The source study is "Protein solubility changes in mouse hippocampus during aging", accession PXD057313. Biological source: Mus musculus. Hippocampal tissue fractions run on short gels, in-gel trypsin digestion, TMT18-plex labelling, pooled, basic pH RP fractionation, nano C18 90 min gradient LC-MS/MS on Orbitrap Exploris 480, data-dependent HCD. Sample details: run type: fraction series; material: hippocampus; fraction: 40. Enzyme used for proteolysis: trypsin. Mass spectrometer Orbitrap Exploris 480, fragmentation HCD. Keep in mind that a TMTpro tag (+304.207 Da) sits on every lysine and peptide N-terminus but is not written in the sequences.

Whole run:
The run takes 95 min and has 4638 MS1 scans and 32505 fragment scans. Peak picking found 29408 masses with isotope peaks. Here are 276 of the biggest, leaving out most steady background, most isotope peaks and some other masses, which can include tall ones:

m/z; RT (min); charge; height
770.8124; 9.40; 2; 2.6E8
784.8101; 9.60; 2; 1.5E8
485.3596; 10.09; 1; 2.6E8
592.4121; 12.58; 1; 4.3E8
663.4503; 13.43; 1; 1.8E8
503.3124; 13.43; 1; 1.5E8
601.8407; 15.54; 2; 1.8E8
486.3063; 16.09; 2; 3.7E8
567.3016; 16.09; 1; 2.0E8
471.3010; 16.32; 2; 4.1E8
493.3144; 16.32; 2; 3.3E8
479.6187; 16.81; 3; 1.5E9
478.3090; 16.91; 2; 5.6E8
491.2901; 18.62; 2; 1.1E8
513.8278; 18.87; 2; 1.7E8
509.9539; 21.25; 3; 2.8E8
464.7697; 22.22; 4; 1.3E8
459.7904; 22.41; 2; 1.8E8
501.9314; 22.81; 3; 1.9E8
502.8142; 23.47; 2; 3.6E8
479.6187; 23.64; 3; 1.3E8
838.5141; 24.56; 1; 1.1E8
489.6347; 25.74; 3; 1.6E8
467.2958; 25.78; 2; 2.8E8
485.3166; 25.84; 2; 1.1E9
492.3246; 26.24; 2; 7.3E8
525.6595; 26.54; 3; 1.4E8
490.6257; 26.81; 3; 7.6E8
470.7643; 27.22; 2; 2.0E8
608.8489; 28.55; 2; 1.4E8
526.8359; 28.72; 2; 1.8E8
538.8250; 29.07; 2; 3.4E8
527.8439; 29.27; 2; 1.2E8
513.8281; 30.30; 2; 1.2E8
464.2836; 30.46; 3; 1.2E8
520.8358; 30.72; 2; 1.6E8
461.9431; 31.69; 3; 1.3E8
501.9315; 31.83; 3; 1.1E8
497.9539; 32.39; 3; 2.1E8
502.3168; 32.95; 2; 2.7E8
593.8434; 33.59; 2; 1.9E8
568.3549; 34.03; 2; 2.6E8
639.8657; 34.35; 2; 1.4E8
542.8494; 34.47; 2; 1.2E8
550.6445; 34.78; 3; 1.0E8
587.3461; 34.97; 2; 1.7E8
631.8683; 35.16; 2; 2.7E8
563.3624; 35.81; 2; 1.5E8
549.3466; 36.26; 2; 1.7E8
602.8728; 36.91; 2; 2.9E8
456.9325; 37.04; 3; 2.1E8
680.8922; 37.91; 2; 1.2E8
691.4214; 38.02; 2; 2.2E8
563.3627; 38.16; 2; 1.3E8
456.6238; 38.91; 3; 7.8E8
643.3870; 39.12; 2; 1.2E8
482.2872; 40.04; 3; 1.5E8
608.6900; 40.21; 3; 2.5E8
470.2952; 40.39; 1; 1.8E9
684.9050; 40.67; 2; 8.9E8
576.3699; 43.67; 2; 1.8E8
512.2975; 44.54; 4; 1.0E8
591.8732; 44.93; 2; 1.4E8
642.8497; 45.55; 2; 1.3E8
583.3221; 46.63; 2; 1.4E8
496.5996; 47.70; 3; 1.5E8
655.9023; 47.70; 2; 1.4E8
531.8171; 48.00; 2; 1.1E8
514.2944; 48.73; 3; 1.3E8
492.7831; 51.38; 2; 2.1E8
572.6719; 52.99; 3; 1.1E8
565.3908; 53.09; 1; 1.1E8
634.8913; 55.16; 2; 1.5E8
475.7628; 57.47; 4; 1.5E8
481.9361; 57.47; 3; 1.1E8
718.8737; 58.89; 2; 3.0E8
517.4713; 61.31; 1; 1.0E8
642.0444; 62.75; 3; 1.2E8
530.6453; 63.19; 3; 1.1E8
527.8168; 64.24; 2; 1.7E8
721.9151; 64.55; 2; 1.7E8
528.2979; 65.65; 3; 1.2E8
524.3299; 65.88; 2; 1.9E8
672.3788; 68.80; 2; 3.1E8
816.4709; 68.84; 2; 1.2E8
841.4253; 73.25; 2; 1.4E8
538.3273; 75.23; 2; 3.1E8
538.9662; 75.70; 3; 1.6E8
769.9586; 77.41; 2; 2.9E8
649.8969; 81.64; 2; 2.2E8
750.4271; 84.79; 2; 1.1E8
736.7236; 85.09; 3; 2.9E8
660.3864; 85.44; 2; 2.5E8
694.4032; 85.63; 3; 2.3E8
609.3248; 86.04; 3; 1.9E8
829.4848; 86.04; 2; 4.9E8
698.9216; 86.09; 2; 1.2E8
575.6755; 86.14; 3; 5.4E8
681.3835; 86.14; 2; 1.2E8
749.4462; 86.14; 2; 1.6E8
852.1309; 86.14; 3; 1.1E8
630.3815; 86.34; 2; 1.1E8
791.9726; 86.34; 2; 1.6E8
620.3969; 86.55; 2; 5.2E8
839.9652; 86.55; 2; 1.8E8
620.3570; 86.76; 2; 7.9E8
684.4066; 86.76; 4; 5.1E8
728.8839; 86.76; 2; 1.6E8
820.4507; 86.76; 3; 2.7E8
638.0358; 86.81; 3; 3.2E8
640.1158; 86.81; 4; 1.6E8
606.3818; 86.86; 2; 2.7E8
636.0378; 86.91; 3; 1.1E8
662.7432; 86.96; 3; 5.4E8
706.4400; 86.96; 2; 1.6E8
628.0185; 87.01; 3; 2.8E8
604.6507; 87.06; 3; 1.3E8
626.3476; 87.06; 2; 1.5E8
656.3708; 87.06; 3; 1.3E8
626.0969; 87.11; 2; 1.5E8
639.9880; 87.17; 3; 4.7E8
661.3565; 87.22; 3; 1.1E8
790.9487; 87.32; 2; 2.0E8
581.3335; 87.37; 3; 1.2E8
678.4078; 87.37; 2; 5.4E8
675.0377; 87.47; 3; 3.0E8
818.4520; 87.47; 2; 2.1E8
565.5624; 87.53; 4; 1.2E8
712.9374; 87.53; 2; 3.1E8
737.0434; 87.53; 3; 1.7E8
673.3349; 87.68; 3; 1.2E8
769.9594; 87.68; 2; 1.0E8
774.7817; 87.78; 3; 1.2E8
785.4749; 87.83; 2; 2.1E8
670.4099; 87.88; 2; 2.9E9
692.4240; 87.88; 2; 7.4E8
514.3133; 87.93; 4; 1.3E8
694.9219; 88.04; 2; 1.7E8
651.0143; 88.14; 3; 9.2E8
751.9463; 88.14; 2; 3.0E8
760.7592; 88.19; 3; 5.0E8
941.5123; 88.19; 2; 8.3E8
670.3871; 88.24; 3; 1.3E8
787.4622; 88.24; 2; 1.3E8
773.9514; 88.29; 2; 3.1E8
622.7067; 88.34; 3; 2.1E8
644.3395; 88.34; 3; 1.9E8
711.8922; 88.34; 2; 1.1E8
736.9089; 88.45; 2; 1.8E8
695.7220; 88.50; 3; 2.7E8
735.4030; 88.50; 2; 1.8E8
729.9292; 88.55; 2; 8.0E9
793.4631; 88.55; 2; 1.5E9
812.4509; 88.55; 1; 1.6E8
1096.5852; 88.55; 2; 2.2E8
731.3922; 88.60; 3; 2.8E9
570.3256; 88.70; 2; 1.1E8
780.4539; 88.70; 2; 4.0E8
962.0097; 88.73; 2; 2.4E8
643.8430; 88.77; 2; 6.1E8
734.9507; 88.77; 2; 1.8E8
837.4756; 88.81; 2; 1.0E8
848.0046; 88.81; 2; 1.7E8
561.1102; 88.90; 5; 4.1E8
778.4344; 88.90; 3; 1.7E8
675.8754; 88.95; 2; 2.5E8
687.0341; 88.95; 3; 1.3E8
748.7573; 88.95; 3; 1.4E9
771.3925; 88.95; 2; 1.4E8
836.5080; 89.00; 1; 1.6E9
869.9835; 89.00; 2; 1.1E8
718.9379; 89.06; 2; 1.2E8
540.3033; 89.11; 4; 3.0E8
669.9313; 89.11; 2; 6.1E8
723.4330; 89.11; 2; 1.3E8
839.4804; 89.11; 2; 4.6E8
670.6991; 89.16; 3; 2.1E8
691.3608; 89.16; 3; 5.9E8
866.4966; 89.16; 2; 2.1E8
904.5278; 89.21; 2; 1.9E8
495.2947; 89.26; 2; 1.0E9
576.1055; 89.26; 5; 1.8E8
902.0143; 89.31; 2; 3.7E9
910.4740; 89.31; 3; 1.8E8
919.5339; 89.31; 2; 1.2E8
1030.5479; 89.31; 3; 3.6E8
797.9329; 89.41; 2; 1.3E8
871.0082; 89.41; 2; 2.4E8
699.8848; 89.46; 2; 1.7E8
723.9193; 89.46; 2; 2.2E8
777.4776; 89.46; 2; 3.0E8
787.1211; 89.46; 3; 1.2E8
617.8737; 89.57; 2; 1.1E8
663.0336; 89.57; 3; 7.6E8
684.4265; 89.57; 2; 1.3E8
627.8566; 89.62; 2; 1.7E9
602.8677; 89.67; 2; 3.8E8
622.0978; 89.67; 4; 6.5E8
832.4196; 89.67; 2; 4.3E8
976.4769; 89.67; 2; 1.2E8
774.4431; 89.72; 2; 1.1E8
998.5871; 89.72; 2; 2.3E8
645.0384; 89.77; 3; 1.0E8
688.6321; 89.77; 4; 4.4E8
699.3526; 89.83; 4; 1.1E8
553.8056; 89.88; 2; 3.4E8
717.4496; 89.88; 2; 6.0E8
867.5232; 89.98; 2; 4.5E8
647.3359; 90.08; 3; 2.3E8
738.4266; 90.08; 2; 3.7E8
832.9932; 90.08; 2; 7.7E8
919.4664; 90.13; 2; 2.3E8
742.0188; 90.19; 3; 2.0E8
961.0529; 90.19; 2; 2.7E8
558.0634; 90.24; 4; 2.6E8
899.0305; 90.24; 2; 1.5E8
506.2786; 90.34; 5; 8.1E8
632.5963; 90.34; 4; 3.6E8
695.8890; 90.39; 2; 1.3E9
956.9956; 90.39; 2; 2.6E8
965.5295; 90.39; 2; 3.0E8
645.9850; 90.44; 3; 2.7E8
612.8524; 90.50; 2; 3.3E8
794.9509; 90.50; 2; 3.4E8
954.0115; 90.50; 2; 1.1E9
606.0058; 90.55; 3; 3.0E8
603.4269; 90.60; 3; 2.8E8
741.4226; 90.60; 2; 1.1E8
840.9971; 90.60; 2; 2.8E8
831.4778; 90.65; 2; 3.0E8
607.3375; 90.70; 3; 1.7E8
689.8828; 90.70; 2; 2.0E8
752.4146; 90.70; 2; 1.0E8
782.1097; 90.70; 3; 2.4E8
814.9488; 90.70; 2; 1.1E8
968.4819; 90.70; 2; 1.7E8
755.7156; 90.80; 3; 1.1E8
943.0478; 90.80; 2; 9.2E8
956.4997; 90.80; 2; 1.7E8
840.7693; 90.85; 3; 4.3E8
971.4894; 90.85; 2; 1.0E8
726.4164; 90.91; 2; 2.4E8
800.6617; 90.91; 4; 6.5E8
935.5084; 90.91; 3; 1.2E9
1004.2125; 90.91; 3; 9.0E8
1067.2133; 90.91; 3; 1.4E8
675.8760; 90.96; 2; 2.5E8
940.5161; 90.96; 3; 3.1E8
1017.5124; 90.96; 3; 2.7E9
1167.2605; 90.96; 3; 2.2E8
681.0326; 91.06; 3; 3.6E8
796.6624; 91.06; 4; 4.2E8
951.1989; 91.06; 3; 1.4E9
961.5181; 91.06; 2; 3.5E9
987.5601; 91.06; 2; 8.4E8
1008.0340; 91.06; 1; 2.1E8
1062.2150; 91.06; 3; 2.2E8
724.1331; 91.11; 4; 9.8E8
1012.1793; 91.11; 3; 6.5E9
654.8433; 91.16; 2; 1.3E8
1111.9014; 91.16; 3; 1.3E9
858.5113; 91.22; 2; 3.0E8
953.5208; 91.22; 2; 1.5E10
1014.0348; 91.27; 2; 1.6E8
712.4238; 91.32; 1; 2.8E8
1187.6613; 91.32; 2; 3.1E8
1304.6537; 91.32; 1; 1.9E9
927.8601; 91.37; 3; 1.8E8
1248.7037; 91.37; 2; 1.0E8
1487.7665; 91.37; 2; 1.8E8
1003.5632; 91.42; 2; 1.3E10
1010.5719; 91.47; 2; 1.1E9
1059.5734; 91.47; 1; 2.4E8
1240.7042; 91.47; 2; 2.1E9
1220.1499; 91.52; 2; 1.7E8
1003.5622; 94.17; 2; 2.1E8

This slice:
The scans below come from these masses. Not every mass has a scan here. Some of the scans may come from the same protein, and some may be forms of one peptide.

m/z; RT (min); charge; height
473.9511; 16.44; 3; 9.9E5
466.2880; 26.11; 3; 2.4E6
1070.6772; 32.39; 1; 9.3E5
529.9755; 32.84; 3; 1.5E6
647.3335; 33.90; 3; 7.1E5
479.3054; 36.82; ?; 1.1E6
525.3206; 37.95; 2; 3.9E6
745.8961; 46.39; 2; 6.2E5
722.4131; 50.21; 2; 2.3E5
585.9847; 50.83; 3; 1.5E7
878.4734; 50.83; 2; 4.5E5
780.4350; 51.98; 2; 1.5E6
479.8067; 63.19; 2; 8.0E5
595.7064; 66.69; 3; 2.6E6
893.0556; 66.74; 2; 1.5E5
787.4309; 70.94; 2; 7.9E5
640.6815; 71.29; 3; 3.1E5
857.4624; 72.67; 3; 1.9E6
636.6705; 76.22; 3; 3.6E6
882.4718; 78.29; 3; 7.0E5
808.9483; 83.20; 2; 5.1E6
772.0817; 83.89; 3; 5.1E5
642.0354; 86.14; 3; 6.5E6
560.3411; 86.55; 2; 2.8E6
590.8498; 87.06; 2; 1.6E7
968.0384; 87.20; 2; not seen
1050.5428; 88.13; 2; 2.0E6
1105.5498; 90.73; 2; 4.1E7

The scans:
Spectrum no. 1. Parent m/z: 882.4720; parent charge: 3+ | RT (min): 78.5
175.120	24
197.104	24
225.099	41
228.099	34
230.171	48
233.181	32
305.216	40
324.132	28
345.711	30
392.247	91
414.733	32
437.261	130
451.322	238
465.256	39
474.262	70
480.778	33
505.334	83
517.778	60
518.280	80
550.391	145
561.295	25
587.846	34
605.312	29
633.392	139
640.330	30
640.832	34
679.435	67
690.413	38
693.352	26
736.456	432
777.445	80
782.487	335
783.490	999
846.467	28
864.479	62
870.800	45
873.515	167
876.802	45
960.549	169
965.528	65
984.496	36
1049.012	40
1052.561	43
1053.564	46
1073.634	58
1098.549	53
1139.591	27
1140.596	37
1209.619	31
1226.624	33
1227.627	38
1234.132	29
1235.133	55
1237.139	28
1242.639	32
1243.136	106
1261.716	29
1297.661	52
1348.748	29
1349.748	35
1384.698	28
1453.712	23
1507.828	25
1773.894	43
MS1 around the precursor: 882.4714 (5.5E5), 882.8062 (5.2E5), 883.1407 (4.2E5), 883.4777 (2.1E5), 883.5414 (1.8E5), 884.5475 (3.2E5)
Best candidate: SIQGSSTSSSASSTLSHGEVK (prob. 0.99)
Assigned peaks: 197.104 = internal-SH-CO; 225.099 = internal-SH; 305.216 = whole tag; 324.132 = internal-HGE; 392.247 = b1; 437.261 = y5++; 451.322 = y1; 480.778 = y6++; 505.334 = b2; 550.391 = y2; 587.846 = y8++; 633.392 = b3; 679.435 = y3; 690.413 = b4; 736.456 = y4; 777.445 = b5; 846.467 = b6-H2O; 864.479 = b6; 873.515 = y5; 876.802 = p-NH3+++; 960.549 = y6; 965.528 = b7; 1052.561 = b8; 1053.564 = b8 isotope; 1073.634 = y7; 1139.591 = b9; 1140.596 = b9 isotope; 1226.624 = b10; 1227.627 = b10 isotope; 1261.716 = y9; 1297.661 = b11; 1348.748 = y10; 1349.748 = y10 isotope; 1384.698 = b12; 1453.712 = b13-H2O

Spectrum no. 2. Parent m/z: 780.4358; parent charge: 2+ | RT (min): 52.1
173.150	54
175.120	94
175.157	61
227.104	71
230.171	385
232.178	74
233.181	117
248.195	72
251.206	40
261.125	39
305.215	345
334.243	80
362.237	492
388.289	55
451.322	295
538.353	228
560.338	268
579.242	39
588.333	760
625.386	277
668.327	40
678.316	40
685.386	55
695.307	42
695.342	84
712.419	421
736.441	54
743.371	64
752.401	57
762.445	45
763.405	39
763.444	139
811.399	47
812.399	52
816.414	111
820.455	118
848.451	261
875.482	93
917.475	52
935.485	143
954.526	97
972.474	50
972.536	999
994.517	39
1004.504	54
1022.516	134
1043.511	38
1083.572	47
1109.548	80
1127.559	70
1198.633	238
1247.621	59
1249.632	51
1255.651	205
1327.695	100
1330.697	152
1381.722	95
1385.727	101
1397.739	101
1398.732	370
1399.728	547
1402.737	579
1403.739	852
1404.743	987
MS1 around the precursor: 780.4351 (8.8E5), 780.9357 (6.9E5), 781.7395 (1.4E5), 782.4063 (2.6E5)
Best candidate: GPEPYSSSK (prob. 0.99)
Assigned peaks: 227.104 = internal-PE; 261.125 = internal-PY; 305.215 = whole tag; 334.243 = a1; 362.237 = b1; 451.322 = y1; 538.353 = y2; 560.338 = a3; 588.333 = b3; 625.386 = y3; 685.386 = b4; 712.419 = y4; 820.455 = a5; 848.451 = b5; 875.482 = y5; 917.475 = b6-H2O; 935.485 = b6; 954.526 = y6-H2O; 972.536 = y6; 994.517 = a7; 1004.504 = b7-H2O; 1022.516 = b7; 1083.572 = y7-H2O; 1109.548 = b8; 1198.633 = y8

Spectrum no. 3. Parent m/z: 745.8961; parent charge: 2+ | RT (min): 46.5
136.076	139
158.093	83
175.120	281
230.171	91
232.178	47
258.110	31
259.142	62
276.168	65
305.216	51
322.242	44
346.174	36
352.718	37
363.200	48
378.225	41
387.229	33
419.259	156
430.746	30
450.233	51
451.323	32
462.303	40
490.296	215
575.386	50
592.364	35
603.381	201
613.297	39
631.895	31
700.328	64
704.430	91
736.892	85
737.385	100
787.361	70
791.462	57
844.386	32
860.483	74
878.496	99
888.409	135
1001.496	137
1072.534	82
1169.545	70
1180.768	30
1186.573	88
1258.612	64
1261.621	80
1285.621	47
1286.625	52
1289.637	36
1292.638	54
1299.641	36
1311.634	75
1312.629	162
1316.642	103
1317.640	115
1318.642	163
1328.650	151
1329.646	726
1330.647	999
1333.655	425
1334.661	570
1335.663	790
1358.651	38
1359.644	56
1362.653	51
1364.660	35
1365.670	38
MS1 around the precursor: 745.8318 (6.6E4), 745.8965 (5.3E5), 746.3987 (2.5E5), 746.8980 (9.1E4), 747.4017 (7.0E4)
Best candidate: NAITSSYSSTR (prob. 0.99)
Assigned peaks: 136.076 = immonium Y; 158.093 = y1-NH3; 175.120 = y1; 259.142 = y2-NH3; 276.168 = y2; 305.216 = whole tag; 346.174 = y3-NH3; 363.200 = y3; 419.259 = b1; 450.233 = y4; 462.303 = a2; 490.296 = b2; 575.386 = a3; 603.381 = b3; 613.297 = y5; 700.328 = y6; 704.430 = b4; 736.892 = p-H2O++; 737.385 = p-NH3++; 787.361 = y7; 791.462 = b5; 860.483 = b6-H2O; 878.496 = b6; 888.409 = y8; 1001.496 = y9; 1072.534 = y10; 1299.641 = b10-NH3

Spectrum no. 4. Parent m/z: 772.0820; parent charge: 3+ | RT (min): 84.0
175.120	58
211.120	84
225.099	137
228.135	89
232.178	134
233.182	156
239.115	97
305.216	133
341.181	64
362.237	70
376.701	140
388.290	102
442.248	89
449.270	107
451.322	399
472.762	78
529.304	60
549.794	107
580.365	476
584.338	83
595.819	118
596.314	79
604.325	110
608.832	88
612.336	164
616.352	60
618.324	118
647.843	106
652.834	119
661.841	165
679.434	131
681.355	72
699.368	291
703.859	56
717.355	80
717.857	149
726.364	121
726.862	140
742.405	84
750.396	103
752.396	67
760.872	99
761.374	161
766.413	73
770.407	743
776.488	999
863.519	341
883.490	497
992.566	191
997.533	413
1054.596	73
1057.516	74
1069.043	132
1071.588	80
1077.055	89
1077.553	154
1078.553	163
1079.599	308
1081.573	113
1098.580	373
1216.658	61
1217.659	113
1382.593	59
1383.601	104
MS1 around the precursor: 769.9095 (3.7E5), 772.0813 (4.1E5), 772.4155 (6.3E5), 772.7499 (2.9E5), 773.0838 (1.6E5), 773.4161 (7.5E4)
Best candidate: GSYSALNTHSESPVEK (prob. 0.99)
Assigned peaks: 211.120 = internal-TH-CO; 225.099 = internal-HS; 228.135 = internal-LN; 239.115 = internal-TH; 305.216 = whole tag; 362.237 = b1; 449.270 = b2; 451.322 = y1; 580.365 = y2; 584.338 = a3; 608.832 = y8++; 612.336 = b3; 618.324 = b9++; 652.834 = b10-H2O++; 661.841 = b10++; 679.434 = y3; 681.355 = b4-H2O; 699.368 = b4; 717.355 = b11-H2O++; 726.364 = b11++; 726.862 = b11++ isotope; 742.405 = a5; 752.396 = b5-H2O; 760.872 = b12-H2O++; 761.374 = b12-H2O++ isotope; 766.413 = p-NH3+++; 770.407 = b5; 776.488 = y4; 863.519 = y5; 883.490 = b6; 992.566 = y6; 997.533 = b7; 1079.599 = y7; 1098.580 = b8; 1216.658 = y8

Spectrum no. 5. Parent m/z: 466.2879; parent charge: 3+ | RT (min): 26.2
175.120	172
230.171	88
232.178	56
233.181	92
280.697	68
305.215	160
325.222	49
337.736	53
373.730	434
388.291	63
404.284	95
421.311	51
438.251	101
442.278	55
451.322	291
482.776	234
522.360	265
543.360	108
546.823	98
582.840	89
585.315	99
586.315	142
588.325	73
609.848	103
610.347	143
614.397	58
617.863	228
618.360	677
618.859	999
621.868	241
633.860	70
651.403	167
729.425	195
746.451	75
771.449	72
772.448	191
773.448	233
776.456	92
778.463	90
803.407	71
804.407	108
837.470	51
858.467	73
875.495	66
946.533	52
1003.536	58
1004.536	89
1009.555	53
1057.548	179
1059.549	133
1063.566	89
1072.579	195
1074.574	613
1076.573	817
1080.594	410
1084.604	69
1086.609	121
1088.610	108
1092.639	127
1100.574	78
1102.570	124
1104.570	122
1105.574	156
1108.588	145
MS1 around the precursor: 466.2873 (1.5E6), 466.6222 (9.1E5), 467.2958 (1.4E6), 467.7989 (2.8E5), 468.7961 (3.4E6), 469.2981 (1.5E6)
Best candidate: VRADEAK (prob. 0.95)
Assigned peaks: 280.697 = b2++; 305.215 = whole tag; 373.730 = b4++; 404.284 = b1; 438.251 = b5++; 451.322 = y1; 522.360 = y2; 543.360 = b2-NH3; 614.397 = b3-NH3; 651.403 = y3; 729.425 = b4-NH3; 746.451 = b4; 837.470 = y5; 858.467 = b5-NH3; 875.495 = b5; 946.533 = b6

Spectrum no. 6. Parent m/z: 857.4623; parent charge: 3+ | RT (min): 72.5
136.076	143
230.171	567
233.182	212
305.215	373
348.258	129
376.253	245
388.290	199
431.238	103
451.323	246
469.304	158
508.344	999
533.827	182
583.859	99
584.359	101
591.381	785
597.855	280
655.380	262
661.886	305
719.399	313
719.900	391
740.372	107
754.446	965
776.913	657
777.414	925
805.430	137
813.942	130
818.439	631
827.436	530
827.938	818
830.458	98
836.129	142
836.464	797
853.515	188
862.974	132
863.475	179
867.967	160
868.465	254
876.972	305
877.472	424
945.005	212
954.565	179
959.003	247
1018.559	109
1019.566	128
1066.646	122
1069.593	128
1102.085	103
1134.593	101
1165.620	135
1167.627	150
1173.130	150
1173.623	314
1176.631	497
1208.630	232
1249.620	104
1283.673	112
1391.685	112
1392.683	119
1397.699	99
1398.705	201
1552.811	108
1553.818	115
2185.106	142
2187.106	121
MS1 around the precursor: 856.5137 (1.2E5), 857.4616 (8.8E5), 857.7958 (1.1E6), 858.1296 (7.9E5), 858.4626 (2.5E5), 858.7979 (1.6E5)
Best candidate: AKEEQQDDTVYM(ox)GK (prob. 0.99)
Assigned peaks: 136.076 = immonium Y; 305.215 = whole tag; 348.258 = a1; 376.253 = b1; 451.323 = y1; 469.304 = b3++; 508.344 = y2; 533.827 = b4++; 591.381 = y3-CH4SO; 597.855 = b5++; 655.380 = y3; 661.886 = b6++; 719.399 = b7++; 719.900 = b7++ isotope; 754.446 = y4-CH4SO; 776.913 = b8++; 777.414 = b8++ isotope; 818.439 = y4; 827.436 = b9++; 827.938 = b9++ isotope; 836.129 = p-CH4SO+++; 853.515 = y5-CH4SO; 867.967 = b10-H2O++; 868.465 = b10-NH3++; 876.972 = b10++; 877.472 = b10++ isotope; 954.565 = y6-CH4SO; 1018.559 = y6; 1019.566 = y6 isotope; 1066.646 = b4; 1069.593 = y7-CH4SO; 1552.811 = b8; 1553.818 = b8 isotope

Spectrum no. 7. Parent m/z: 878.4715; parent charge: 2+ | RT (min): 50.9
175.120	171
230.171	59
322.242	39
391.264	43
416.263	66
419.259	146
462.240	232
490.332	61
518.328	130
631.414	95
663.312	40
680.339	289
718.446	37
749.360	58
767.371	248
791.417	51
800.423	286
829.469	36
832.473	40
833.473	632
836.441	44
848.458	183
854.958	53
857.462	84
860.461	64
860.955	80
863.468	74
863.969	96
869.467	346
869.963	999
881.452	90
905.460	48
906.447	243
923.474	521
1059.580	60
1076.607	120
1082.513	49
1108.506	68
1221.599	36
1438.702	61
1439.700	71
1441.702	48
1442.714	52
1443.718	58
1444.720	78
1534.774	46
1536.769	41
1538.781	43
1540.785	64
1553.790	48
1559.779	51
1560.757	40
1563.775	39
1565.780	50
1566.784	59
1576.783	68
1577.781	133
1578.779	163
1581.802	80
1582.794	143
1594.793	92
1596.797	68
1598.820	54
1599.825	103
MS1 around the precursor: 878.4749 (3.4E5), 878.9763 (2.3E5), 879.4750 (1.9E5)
Best candidate: NVLSDSRPASYSR (prob. 0.99)
Assigned peaks: 175.120 = y1; 391.264 = a1; 419.259 = b1; 462.240 = y8++; 490.332 = a2; 518.328 = b2; 631.414 = b3; 663.312 = y6-NH3; 680.339 = y6; 718.446 = b4; 791.417 = b12++; 833.473 = b5; 836.441 = y7; 869.467 = p-H2O++; 869.963 = p-NH3++; 905.460 = y8-H2O; 906.447 = y8-NH3; 923.474 = y8; 1059.580 = b7-NH3; 1076.607 = b7; 1108.506 = y10-NH3; 1221.599 = y11-NH3

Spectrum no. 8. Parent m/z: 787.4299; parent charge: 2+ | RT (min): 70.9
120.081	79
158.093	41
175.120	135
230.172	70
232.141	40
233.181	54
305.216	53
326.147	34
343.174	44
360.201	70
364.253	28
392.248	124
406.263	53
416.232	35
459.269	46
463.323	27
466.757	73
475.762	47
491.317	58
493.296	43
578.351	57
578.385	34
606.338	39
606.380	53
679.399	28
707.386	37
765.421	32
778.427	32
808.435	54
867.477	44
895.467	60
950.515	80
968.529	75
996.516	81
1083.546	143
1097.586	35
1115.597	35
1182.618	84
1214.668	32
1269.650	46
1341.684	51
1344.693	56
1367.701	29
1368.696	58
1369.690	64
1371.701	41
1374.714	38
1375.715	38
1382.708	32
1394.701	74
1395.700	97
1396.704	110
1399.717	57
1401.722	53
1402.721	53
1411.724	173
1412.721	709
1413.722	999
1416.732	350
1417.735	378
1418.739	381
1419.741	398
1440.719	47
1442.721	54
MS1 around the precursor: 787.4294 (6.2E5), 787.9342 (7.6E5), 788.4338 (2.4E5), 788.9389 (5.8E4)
Best candidate: SVSTSTTFVQGR (prob. 0.99)
Assigned peaks: 120.081 = immonium F; 158.093 = y1-NH3; 175.120 = y1; 232.141 = y2; 305.216 = whole tag; 343.174 = y3-NH3; 360.201 = y3; 364.253 = a1; 392.248 = b1; 459.269 = y4; 463.323 = a2; 491.317 = b2; 578.351 = b3; 606.338 = y5; 679.399 = b4; 707.386 = y6; 778.427 = p-H2O++; 808.435 = y7; 867.477 = b6; 895.467 = y8; 950.515 = b7-H2O; 968.529 = b7; 996.516 = y9; 1083.546 = y10; 1097.586 = b8-H2O; 1115.597 = b8; 1182.618 = y11; 1214.668 = b9; 1382.708 = b11-NH3

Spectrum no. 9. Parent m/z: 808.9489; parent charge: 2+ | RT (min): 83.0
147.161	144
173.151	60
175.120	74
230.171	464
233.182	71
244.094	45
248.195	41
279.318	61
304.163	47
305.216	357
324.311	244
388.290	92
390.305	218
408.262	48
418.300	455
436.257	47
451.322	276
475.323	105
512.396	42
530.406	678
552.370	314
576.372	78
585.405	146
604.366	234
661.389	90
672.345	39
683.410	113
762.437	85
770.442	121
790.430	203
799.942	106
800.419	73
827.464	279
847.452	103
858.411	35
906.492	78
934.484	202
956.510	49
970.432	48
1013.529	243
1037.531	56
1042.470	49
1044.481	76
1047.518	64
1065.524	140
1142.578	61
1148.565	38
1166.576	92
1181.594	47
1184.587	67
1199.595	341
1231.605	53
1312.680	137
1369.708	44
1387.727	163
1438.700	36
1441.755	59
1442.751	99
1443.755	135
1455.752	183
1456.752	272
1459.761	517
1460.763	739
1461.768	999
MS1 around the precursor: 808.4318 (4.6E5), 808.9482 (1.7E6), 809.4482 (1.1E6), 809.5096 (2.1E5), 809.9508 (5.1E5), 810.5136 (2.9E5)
Best candidate: LGEGEGSMTK (prob. 0.99)
Assigned peaks: 244.094 = internal-GEG; 305.216 = whole tag; 390.305 = a1; 418.300 = b1; 451.322 = y1; 475.323 = b2; 552.370 = y2; 576.372 = a3; 604.366 = b3; 661.389 = b4; 683.410 = y3; 762.437 = a5; 770.442 = y4; 790.430 = b5; 799.942 = p-H2O++; 827.464 = y5; 847.452 = b6; 906.492 = a7; 934.484 = b7; 956.510 = y6; 1013.529 = y7; 1037.531 = a8; 1047.518 = b8-H2O; 1065.524 = b8; 1142.578 = y8; 1148.565 = b9-H2O; 1166.576 = b9; 1181.594 = y9-H2O; 1199.595 = y9

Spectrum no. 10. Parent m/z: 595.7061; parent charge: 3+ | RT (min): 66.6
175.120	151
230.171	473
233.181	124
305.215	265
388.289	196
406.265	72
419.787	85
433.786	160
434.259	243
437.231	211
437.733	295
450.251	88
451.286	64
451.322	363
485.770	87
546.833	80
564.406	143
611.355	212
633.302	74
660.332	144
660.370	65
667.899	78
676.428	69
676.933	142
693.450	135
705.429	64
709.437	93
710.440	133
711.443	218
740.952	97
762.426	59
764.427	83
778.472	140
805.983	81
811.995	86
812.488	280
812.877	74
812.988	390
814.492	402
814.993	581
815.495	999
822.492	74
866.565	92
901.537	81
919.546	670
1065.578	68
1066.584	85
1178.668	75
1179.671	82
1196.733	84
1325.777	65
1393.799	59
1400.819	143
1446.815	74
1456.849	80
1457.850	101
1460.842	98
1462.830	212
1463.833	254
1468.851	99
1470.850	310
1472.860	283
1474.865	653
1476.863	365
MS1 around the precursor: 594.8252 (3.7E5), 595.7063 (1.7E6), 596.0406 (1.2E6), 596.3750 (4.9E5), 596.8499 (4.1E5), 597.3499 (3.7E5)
Best candidate: EKPEEIK (prob. 0.99)
Assigned peaks: 305.215 = whole tag; 406.265 = a1; 433.786 = b2++; 434.259 = b1; 451.286 = y6+++; 451.322 = y1; 546.833 = b4++; 564.406 = y2; 611.355 = b5++; 667.899 = b6++; 676.428 = y6++; 693.450 = y3; 822.492 = y4; 866.565 = b2; 901.537 = y5-H2O; 919.546 = y5

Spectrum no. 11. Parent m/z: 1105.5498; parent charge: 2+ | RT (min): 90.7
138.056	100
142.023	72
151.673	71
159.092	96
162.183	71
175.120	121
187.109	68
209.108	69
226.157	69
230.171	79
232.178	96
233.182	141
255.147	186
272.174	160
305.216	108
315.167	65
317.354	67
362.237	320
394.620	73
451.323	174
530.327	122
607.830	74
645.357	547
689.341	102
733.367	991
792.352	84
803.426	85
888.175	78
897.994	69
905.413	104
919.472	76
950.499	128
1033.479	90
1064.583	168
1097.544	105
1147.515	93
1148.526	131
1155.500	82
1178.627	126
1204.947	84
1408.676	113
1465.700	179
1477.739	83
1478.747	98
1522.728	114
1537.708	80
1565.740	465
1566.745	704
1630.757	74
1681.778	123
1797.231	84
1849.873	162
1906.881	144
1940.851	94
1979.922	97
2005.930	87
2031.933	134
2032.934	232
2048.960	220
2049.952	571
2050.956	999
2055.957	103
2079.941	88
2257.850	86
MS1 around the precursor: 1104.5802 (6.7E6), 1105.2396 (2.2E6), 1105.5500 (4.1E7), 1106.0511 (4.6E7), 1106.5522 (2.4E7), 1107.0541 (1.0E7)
Best candidate: GPADTGFLNQGDTWSSPR (prob. 0.99)
Assigned peaks: 159.092 = immonium W; 175.120 = y1; 255.147 = y2-NH3; 272.174 = y2; 305.216 = whole tag; 362.237 = b1; 530.327 = b3; 645.357 = b4; 733.367 = y6; 803.426 = b6; 905.413 = y8; 950.499 = b7; 1033.479 = y9; 1147.515 = y10; 1148.526 = y10 isotope; 1477.739 = b12; 1478.747 = b12 isotope; 1565.740 = y14; 1566.745 = y14 isotope

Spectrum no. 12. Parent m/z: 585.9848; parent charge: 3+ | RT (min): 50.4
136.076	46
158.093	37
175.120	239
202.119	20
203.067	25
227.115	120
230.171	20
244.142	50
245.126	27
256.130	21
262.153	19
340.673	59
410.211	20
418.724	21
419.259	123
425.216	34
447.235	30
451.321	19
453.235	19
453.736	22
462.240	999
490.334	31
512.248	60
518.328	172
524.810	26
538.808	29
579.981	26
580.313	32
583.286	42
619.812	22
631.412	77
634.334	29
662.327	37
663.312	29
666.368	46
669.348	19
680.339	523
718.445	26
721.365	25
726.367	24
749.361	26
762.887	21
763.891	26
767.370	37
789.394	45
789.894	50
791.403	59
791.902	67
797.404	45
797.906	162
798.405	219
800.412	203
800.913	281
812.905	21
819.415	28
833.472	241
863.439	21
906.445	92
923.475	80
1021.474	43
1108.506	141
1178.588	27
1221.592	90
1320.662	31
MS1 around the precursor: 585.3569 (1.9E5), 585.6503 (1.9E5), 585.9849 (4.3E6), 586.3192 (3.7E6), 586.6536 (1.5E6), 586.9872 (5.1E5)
Same neutral mass as scan 7, at another charge and at about the same time. The peaks in common include scan 7's b2, b3, b4, b5, y1, y6, y8 and y8++.
Best candidate: NVLSDSRPASYSR (prob. 0.99)
Assigned peaks: 136.076 = immonium Y; 158.093 = y1-NH3; 175.120 = y1; 203.067 = internal-SD; 244.142 = y2-H2O; 245.126 = y2-NH3; 256.130 = internal-PAS; 262.153 = y2; 340.673 = y6++; 410.211 = y7-NH3++; 418.724 = y7++; 419.259 = b1; 425.216 = y3; 453.235 = y8-H2O++; 453.736 = y8-H2O++ isotope; 462.240 = y8++; 490.334 = a2; 512.248 = y4; 518.328 = b2; 538.808 = b7++; 579.981 = p-H2O+++; 580.313 = p-NH3+++; 583.286 = y5; 619.812 = y11++; 631.412 = b3; 662.327 = y6-H2O; 663.312 = y6-NH3; 666.368 = b10++; 669.348 = y12++; 680.339 = y6; 718.445 = b4; 819.415 = y7-NH3; 833.472 = b5; 906.445 = y8-NH3; 923.475 = y8; 1021.474 = y9-NH3; 1108.506 = y10-NH3; 1221.592 = y11-NH3; 1320.662 = y12-NH3

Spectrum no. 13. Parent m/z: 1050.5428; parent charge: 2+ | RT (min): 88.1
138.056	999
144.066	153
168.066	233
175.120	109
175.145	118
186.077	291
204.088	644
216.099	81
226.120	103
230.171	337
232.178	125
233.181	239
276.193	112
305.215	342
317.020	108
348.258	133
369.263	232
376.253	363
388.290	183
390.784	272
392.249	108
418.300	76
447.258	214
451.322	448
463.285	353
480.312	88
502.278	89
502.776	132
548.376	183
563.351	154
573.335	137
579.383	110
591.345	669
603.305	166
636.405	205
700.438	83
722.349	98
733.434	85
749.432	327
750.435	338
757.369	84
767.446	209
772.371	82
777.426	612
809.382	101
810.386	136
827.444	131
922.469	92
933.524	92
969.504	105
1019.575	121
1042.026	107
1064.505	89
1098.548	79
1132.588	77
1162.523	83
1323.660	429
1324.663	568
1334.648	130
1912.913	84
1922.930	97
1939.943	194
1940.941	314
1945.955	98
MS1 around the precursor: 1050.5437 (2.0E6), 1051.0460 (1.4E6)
Best candidate: ASQWPQESDMGQK (prob. 0.99)
Assigned peaks: 305.215 = whole tag; 348.258 = a1; 376.253 = b1; 451.322 = y1; 463.285 = b2; 563.351 = a3; 573.335 = b3-H2O; 579.383 = y2; 591.345 = b3; 636.405 = y3; 749.432 = y4-H2O; 767.446 = y4; 777.426 = b4; 969.504 = y6; 1042.026 = p-NH3++; 1098.548 = y7; 1323.660 = y9; 1324.663 = y9 isotope

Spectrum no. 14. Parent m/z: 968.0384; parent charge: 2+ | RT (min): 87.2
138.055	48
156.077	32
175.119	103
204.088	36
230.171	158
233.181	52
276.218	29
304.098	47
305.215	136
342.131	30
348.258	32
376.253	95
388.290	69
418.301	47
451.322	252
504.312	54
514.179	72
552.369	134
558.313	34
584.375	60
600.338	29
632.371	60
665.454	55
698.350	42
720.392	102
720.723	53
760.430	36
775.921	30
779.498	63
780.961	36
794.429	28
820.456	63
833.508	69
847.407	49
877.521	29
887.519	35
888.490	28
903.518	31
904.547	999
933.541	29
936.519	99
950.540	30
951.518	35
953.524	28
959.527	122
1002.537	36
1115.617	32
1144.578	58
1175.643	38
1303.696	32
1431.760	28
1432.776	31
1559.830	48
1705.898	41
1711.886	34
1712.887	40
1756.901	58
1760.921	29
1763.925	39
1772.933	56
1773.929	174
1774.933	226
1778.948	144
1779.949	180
Best candidate: AQQQQNLSGLSTLSR (prob. 0.99)
Assigned peaks: 175.119 = y1; 305.215 = whole tag; 348.258 = a1; 376.253 = b1; 504.312 = b2; 632.371 = b3; 760.430 = b4; 820.456 = y8; 888.490 = b5; 933.541 = y9; 959.527 = p-NH3++; 1002.537 = b6; 1115.617 = b7; 1175.643 = y11; 1303.696 = y12; 1431.760 = y13; 1559.830 = y14

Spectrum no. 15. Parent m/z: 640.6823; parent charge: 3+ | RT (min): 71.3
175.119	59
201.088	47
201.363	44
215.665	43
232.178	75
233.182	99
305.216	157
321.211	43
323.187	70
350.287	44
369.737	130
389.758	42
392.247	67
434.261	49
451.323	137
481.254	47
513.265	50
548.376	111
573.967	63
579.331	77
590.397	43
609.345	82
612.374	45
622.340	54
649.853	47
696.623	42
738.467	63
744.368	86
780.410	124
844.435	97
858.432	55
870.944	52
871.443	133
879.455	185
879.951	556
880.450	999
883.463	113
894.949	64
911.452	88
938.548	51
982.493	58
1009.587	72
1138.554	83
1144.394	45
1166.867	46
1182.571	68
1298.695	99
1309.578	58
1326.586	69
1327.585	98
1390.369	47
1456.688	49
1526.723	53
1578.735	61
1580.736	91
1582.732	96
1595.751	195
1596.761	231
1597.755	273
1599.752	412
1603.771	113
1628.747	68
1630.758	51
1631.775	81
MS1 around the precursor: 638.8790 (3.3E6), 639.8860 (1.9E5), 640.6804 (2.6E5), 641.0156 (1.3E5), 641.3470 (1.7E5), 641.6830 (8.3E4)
Best candidate: STETGMAAEMRK (prob. 0.99)
Assigned peaks: 305.216 = whole tag; 369.737 = y3++; 392.247 = b1; 434.261 = y4++; 451.323 = y1; 590.397 = y2-NH3; 622.340 = b3; 649.853 = y9++; 738.467 = y3; 780.410 = b5; 883.463 = a6; 911.452 = b6; 938.548 = y5; 982.493 = b7; 1009.587 = y6; 1182.571 = b9; 1298.695 = y9

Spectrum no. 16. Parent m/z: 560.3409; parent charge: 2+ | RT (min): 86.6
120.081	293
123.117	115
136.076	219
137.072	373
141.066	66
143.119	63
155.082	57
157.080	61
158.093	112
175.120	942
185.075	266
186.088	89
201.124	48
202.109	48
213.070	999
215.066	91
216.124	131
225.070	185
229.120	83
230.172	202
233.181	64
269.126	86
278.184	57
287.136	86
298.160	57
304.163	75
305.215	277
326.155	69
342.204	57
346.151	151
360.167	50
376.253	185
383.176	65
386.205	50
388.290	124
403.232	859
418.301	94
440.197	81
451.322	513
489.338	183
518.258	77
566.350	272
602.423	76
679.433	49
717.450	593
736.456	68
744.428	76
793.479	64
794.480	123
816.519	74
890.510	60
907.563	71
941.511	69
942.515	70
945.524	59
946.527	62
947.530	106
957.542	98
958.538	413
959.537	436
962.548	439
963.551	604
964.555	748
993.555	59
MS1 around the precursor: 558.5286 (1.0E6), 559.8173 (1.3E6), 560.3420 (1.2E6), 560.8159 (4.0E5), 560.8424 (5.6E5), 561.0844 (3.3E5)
Best candidate: ALLDVER (prob. 0.98)
Assigned peaks: 158.093 = y1-NH3; 175.120 = y1; 287.136 = y2-NH3; 304.163 = y2; 305.215 = whole tag; 342.204 = internal-LLD; 376.253 = b1; 386.205 = y3-NH3; 403.232 = y3; 489.338 = b2; 518.258 = y4; 602.423 = b3; 717.450 = b4; 744.428 = y6; 816.519 = b5

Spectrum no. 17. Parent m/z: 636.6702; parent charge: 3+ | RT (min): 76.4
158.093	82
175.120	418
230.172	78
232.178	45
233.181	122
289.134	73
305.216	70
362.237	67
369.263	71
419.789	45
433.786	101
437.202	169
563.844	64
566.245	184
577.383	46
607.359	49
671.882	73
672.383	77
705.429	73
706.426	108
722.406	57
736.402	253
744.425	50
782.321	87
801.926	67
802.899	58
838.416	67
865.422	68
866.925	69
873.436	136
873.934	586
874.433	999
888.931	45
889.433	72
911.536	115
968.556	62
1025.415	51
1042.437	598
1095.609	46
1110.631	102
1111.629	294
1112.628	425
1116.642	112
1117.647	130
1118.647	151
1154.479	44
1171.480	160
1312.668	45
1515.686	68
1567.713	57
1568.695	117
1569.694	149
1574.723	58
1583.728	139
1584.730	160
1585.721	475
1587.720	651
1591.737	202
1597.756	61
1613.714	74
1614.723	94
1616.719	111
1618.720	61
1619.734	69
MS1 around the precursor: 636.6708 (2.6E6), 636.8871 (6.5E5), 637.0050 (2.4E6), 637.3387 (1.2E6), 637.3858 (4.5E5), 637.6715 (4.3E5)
Best candidate: KEPYSEEMMR (prob. 0.99)
Assigned peaks: 158.093 = y1-NH3; 175.120 = y1; 289.134 = y2-NH3; 305.216 = whole tag; 369.263 = b1++; 433.786 = b2++; 437.202 = y3; 563.844 = b4++; 566.245 = y4; 607.359 = b5++; 671.882 = b6++; 672.383 = b6++ isotope; 736.402 = b7++; 782.321 = y6; 801.926 = b8++; 1025.415 = y8-NH3; 1042.437 = y8; 1171.480 = y9

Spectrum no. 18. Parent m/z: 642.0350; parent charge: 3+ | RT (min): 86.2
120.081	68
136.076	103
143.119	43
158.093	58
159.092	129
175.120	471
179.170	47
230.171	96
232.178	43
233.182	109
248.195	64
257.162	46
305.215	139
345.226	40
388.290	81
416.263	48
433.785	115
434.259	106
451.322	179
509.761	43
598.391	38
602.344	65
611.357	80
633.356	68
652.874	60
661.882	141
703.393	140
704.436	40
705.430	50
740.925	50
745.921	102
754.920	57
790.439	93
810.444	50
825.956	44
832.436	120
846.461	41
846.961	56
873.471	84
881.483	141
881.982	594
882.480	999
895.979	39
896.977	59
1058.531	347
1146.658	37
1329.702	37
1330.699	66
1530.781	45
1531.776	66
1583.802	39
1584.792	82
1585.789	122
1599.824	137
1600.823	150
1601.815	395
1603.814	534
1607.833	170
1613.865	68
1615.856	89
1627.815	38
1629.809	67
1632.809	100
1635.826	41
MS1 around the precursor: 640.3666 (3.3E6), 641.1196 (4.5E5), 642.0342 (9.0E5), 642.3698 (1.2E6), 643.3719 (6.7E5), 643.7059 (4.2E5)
Best candidate: EKPEETWAAVR (prob. 0.99)
Assigned peaks: 158.093 = y1-NH3; 159.092 = immonium W; 175.120 = y1; 257.162 = y2-NH3; 305.215 = whole tag; 345.226 = y3; 416.263 = y4; 433.785 = b2++; 434.259 = b1; 602.344 = y5; 611.357 = b5++; 652.874 = b6-H2O++; 661.882 = b6++; 703.393 = y6; 745.921 = y10++; 754.920 = b7++; 790.439 = b8++; 825.956 = b9++; 832.436 = y7; 1058.531 = y9

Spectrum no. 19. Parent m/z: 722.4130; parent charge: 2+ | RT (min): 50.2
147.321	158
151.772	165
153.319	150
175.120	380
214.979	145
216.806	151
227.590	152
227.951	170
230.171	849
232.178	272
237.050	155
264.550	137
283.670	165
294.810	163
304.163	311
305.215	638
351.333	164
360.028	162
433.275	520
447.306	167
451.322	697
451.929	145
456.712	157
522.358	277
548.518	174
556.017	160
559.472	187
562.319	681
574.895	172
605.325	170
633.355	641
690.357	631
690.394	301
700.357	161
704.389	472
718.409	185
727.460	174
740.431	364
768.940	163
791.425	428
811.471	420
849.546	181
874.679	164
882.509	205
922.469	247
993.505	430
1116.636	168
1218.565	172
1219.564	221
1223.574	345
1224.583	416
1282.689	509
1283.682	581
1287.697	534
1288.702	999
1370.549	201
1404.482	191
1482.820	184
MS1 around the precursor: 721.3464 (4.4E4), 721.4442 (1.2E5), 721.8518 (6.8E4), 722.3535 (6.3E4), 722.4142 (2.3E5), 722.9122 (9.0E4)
Best candidate: QEAASMAK (prob. 0.99)
Assigned peaks: 305.215 = whole tag; 433.275 = b1; 451.322 = y1; 522.358 = y2; 562.319 = b2; 633.355 = b3; 704.389 = b4; 740.431 = y4; 791.425 = b5; 811.471 = y5; 882.509 = y6; 922.469 = b6; 993.505 = b7

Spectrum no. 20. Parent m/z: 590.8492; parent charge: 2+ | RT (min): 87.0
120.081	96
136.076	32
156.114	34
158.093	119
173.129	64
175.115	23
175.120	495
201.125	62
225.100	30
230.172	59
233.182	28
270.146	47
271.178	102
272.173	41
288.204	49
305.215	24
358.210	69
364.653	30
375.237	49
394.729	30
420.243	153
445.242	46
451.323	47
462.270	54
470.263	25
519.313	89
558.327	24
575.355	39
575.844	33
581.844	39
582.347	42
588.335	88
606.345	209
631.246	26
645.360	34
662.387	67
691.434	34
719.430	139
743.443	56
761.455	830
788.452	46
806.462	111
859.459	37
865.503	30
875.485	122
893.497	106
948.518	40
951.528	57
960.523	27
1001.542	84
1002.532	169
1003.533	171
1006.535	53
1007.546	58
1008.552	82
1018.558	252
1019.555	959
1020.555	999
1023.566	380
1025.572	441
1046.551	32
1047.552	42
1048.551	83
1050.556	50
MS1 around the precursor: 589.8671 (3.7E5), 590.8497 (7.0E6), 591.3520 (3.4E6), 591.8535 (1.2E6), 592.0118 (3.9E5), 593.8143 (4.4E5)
Best candidate: DVSLSSLR (prob. 0.99)
Assigned peaks: 158.093 = y1-NH3; 175.120 = y1; 271.178 = y2-NH3; 288.204 = y2; 305.215 = whole tag; 358.210 = y3-NH3; 375.237 = y3; 420.243 = b1; 445.242 = y4-NH3; 462.270 = y4; 519.313 = b2; 558.327 = y5-NH3; 575.355 = y5; 581.844 = p-H2O++; 582.347 = p-H2O++ isotope; 588.335 = b3-H2O; 606.345 = b3; 645.360 = y6-NH3; 662.387 = y6; 691.434 = a4; 719.430 = b4; 743.443 = y7-H2O; 761.455 = y7; 788.452 = b5-H2O; 806.462 = b5; 865.503 = a6; 875.485 = b6-H2O; 893.497 = b6

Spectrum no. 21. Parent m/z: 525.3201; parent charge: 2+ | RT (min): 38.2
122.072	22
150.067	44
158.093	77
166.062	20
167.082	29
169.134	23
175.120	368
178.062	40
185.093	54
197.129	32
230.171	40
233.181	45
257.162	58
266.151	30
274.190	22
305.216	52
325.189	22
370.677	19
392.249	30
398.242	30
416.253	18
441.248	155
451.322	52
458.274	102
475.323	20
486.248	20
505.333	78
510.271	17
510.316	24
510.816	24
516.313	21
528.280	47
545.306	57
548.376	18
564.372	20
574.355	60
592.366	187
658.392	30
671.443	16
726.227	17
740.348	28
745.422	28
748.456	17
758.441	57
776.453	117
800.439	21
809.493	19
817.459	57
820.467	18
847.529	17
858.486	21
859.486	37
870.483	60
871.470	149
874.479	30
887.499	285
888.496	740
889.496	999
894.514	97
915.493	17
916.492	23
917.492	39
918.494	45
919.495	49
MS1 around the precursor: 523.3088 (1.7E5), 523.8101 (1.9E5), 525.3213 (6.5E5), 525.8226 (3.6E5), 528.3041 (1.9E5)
Best candidate: SLSPSVR (prob. 0.65); or other (prob. 0.35)
Assigned peaks: 158.093 = y1-NH3; 175.120 = y1; 257.162 = y2-NH3; 274.190 = y2; 305.216 = whole tag; 392.249 = b1; 441.248 = y4-NH3; 458.274 = y4; 505.333 = b2; 516.313 = p-H2O++; 528.280 = y5-NH3; 545.306 = y5; 564.372 = a3; 574.355 = b3-H2O; 592.366 = b3; 658.392 = y6; 748.456 = a5; 758.441 = b5-H2O; 776.453 = b5

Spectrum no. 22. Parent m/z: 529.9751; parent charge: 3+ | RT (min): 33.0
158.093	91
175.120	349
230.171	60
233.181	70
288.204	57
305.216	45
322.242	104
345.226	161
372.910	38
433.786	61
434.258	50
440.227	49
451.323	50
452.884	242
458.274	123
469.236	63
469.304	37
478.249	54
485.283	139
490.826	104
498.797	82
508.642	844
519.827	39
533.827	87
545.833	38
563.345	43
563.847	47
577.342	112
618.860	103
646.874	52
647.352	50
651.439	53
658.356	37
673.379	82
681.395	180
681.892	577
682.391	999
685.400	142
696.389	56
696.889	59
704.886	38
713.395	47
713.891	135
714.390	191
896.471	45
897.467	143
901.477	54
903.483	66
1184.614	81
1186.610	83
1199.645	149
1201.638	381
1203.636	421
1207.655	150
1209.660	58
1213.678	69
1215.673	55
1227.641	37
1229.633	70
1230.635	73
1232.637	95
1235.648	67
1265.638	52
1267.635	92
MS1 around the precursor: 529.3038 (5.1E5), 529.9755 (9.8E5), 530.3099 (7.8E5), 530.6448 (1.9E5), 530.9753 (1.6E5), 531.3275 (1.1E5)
Best candidate: EKAESM(ox)LR (prob. 0.90)
Assigned peaks: 158.093 = y1-NH3; 175.120 = y1; 288.204 = y2; 305.216 = whole tag; 433.786 = b2++; 434.258 = b1; 458.274 = y4-CH4SO; 469.304 = b3++; 508.642 = p-CH4SO+++; 533.827 = b4++; 577.342 = b5++; 658.356 = y6-CH4SO

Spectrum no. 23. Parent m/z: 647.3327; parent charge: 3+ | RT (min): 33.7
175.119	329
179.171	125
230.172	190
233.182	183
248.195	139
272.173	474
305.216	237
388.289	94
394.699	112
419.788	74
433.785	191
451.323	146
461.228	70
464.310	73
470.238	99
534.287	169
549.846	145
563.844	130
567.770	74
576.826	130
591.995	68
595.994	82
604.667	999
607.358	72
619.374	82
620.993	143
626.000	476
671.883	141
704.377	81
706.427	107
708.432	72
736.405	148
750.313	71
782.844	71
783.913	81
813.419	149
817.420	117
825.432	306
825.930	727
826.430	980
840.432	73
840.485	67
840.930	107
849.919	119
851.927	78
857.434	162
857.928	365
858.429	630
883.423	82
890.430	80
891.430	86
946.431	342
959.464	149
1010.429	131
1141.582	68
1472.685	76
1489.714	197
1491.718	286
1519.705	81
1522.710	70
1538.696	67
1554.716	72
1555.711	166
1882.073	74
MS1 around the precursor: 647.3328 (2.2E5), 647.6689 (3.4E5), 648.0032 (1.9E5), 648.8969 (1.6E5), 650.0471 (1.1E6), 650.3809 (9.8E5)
Relative to scan 17, this peptide measures about 31.99 Da heavier. Shared peaks include scan 17's b2++, b4++, b5++, b6++, b7++ and y1.
Best candidate: KEPYSEEM(ox)M(ox)R (prob. 0.90)
Assigned peaks: 175.119 = y1; 305.216 = whole tag; 433.785 = b2++; 563.844 = b4++; 607.358 = b5++; 626.000 = p-CH4SO+++; 671.883 = b6++; 736.405 = b7++; 750.313 = y6-CH4SO; 1010.429 = y8-CH4SO

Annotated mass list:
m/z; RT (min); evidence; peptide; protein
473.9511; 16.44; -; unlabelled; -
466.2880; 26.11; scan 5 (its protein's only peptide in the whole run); VRADEAK; Lamb1 (rests on one peptide)
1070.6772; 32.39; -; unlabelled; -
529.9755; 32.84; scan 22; EKAESM(ox)LR; Rims1
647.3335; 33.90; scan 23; KEPYSEEM(ox)M(ox)R; Tjp1
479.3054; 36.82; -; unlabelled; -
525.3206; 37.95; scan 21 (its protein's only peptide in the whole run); SLSPSVR (uncertain); Arhgef17 (or a close relative), if the peptide is right (rests on one peptide)
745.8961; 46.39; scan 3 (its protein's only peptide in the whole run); NAITSSYSSTR; Pom121 (rests on one peptide)
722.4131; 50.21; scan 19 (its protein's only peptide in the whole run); QEAASMAK; Golga4 (rests on one peptide)
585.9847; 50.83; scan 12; NVLSDSRPASYSR; Coro1b
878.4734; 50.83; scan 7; NVLSDSRPASYSR; Coro1b
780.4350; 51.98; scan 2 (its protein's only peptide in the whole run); GPEPYSSSK; Hsd17b7 (rests on one peptide)
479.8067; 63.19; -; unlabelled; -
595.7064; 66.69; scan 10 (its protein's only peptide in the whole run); EKPEEIK; Itgb8 (rests on one peptide)
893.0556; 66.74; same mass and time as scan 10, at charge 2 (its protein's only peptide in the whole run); EKPEEIK; Itgb8 (rests on one peptide)
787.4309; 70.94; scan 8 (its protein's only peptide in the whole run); SVSTSTTFVQGR; Dnajb2 (rests on one peptide)
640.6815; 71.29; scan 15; STETGMAAEMRK; Rims1
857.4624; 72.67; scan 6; AKEEQQDDTVYM(ox)GK; Dctn1
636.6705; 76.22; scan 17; KEPYSEEMMR; Tjp1
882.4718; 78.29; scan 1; SIQGSSTSSSASSTLSHGEVK; Dip2b
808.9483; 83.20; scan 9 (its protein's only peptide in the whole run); LGEGEGSMTK; Snx6 (or a close relative) (rests on one peptide)
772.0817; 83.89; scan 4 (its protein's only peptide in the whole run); GSYSALNTHSESPVEK; Pdcd11 (rests on one peptide)
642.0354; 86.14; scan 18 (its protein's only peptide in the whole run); EKPEETWAAVR; Ctnna3 (rests on one peptide)
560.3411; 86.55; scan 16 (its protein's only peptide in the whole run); ALLDVER; Trim65 (rests on one peptide)
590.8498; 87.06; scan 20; DVSLSSLR; Dip2b
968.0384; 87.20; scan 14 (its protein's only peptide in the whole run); AQQQQNLSGLSTLSR; Smg1 (rests on one peptide)
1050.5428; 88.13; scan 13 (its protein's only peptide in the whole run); ASQWPQESDMGQK; Sun1 (rests on one peptide)
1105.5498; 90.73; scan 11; GPADTGFLNQGDTWSSPR; Psd

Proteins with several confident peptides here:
- Scans 1 and 20: 2 peptides of Disco-interacting protein 2 homolog B (Dip2b, Q3UH60). These scans cover residues 177-197 and 625-632 of its 1574 residues.
- Scans 15 and 22: 2 peptides of Regulating synaptic membrane exocytosis 1 (Rims1, F6VBV0). These scans cover residues 504-511 and 1443-1454 of its 1666 residues.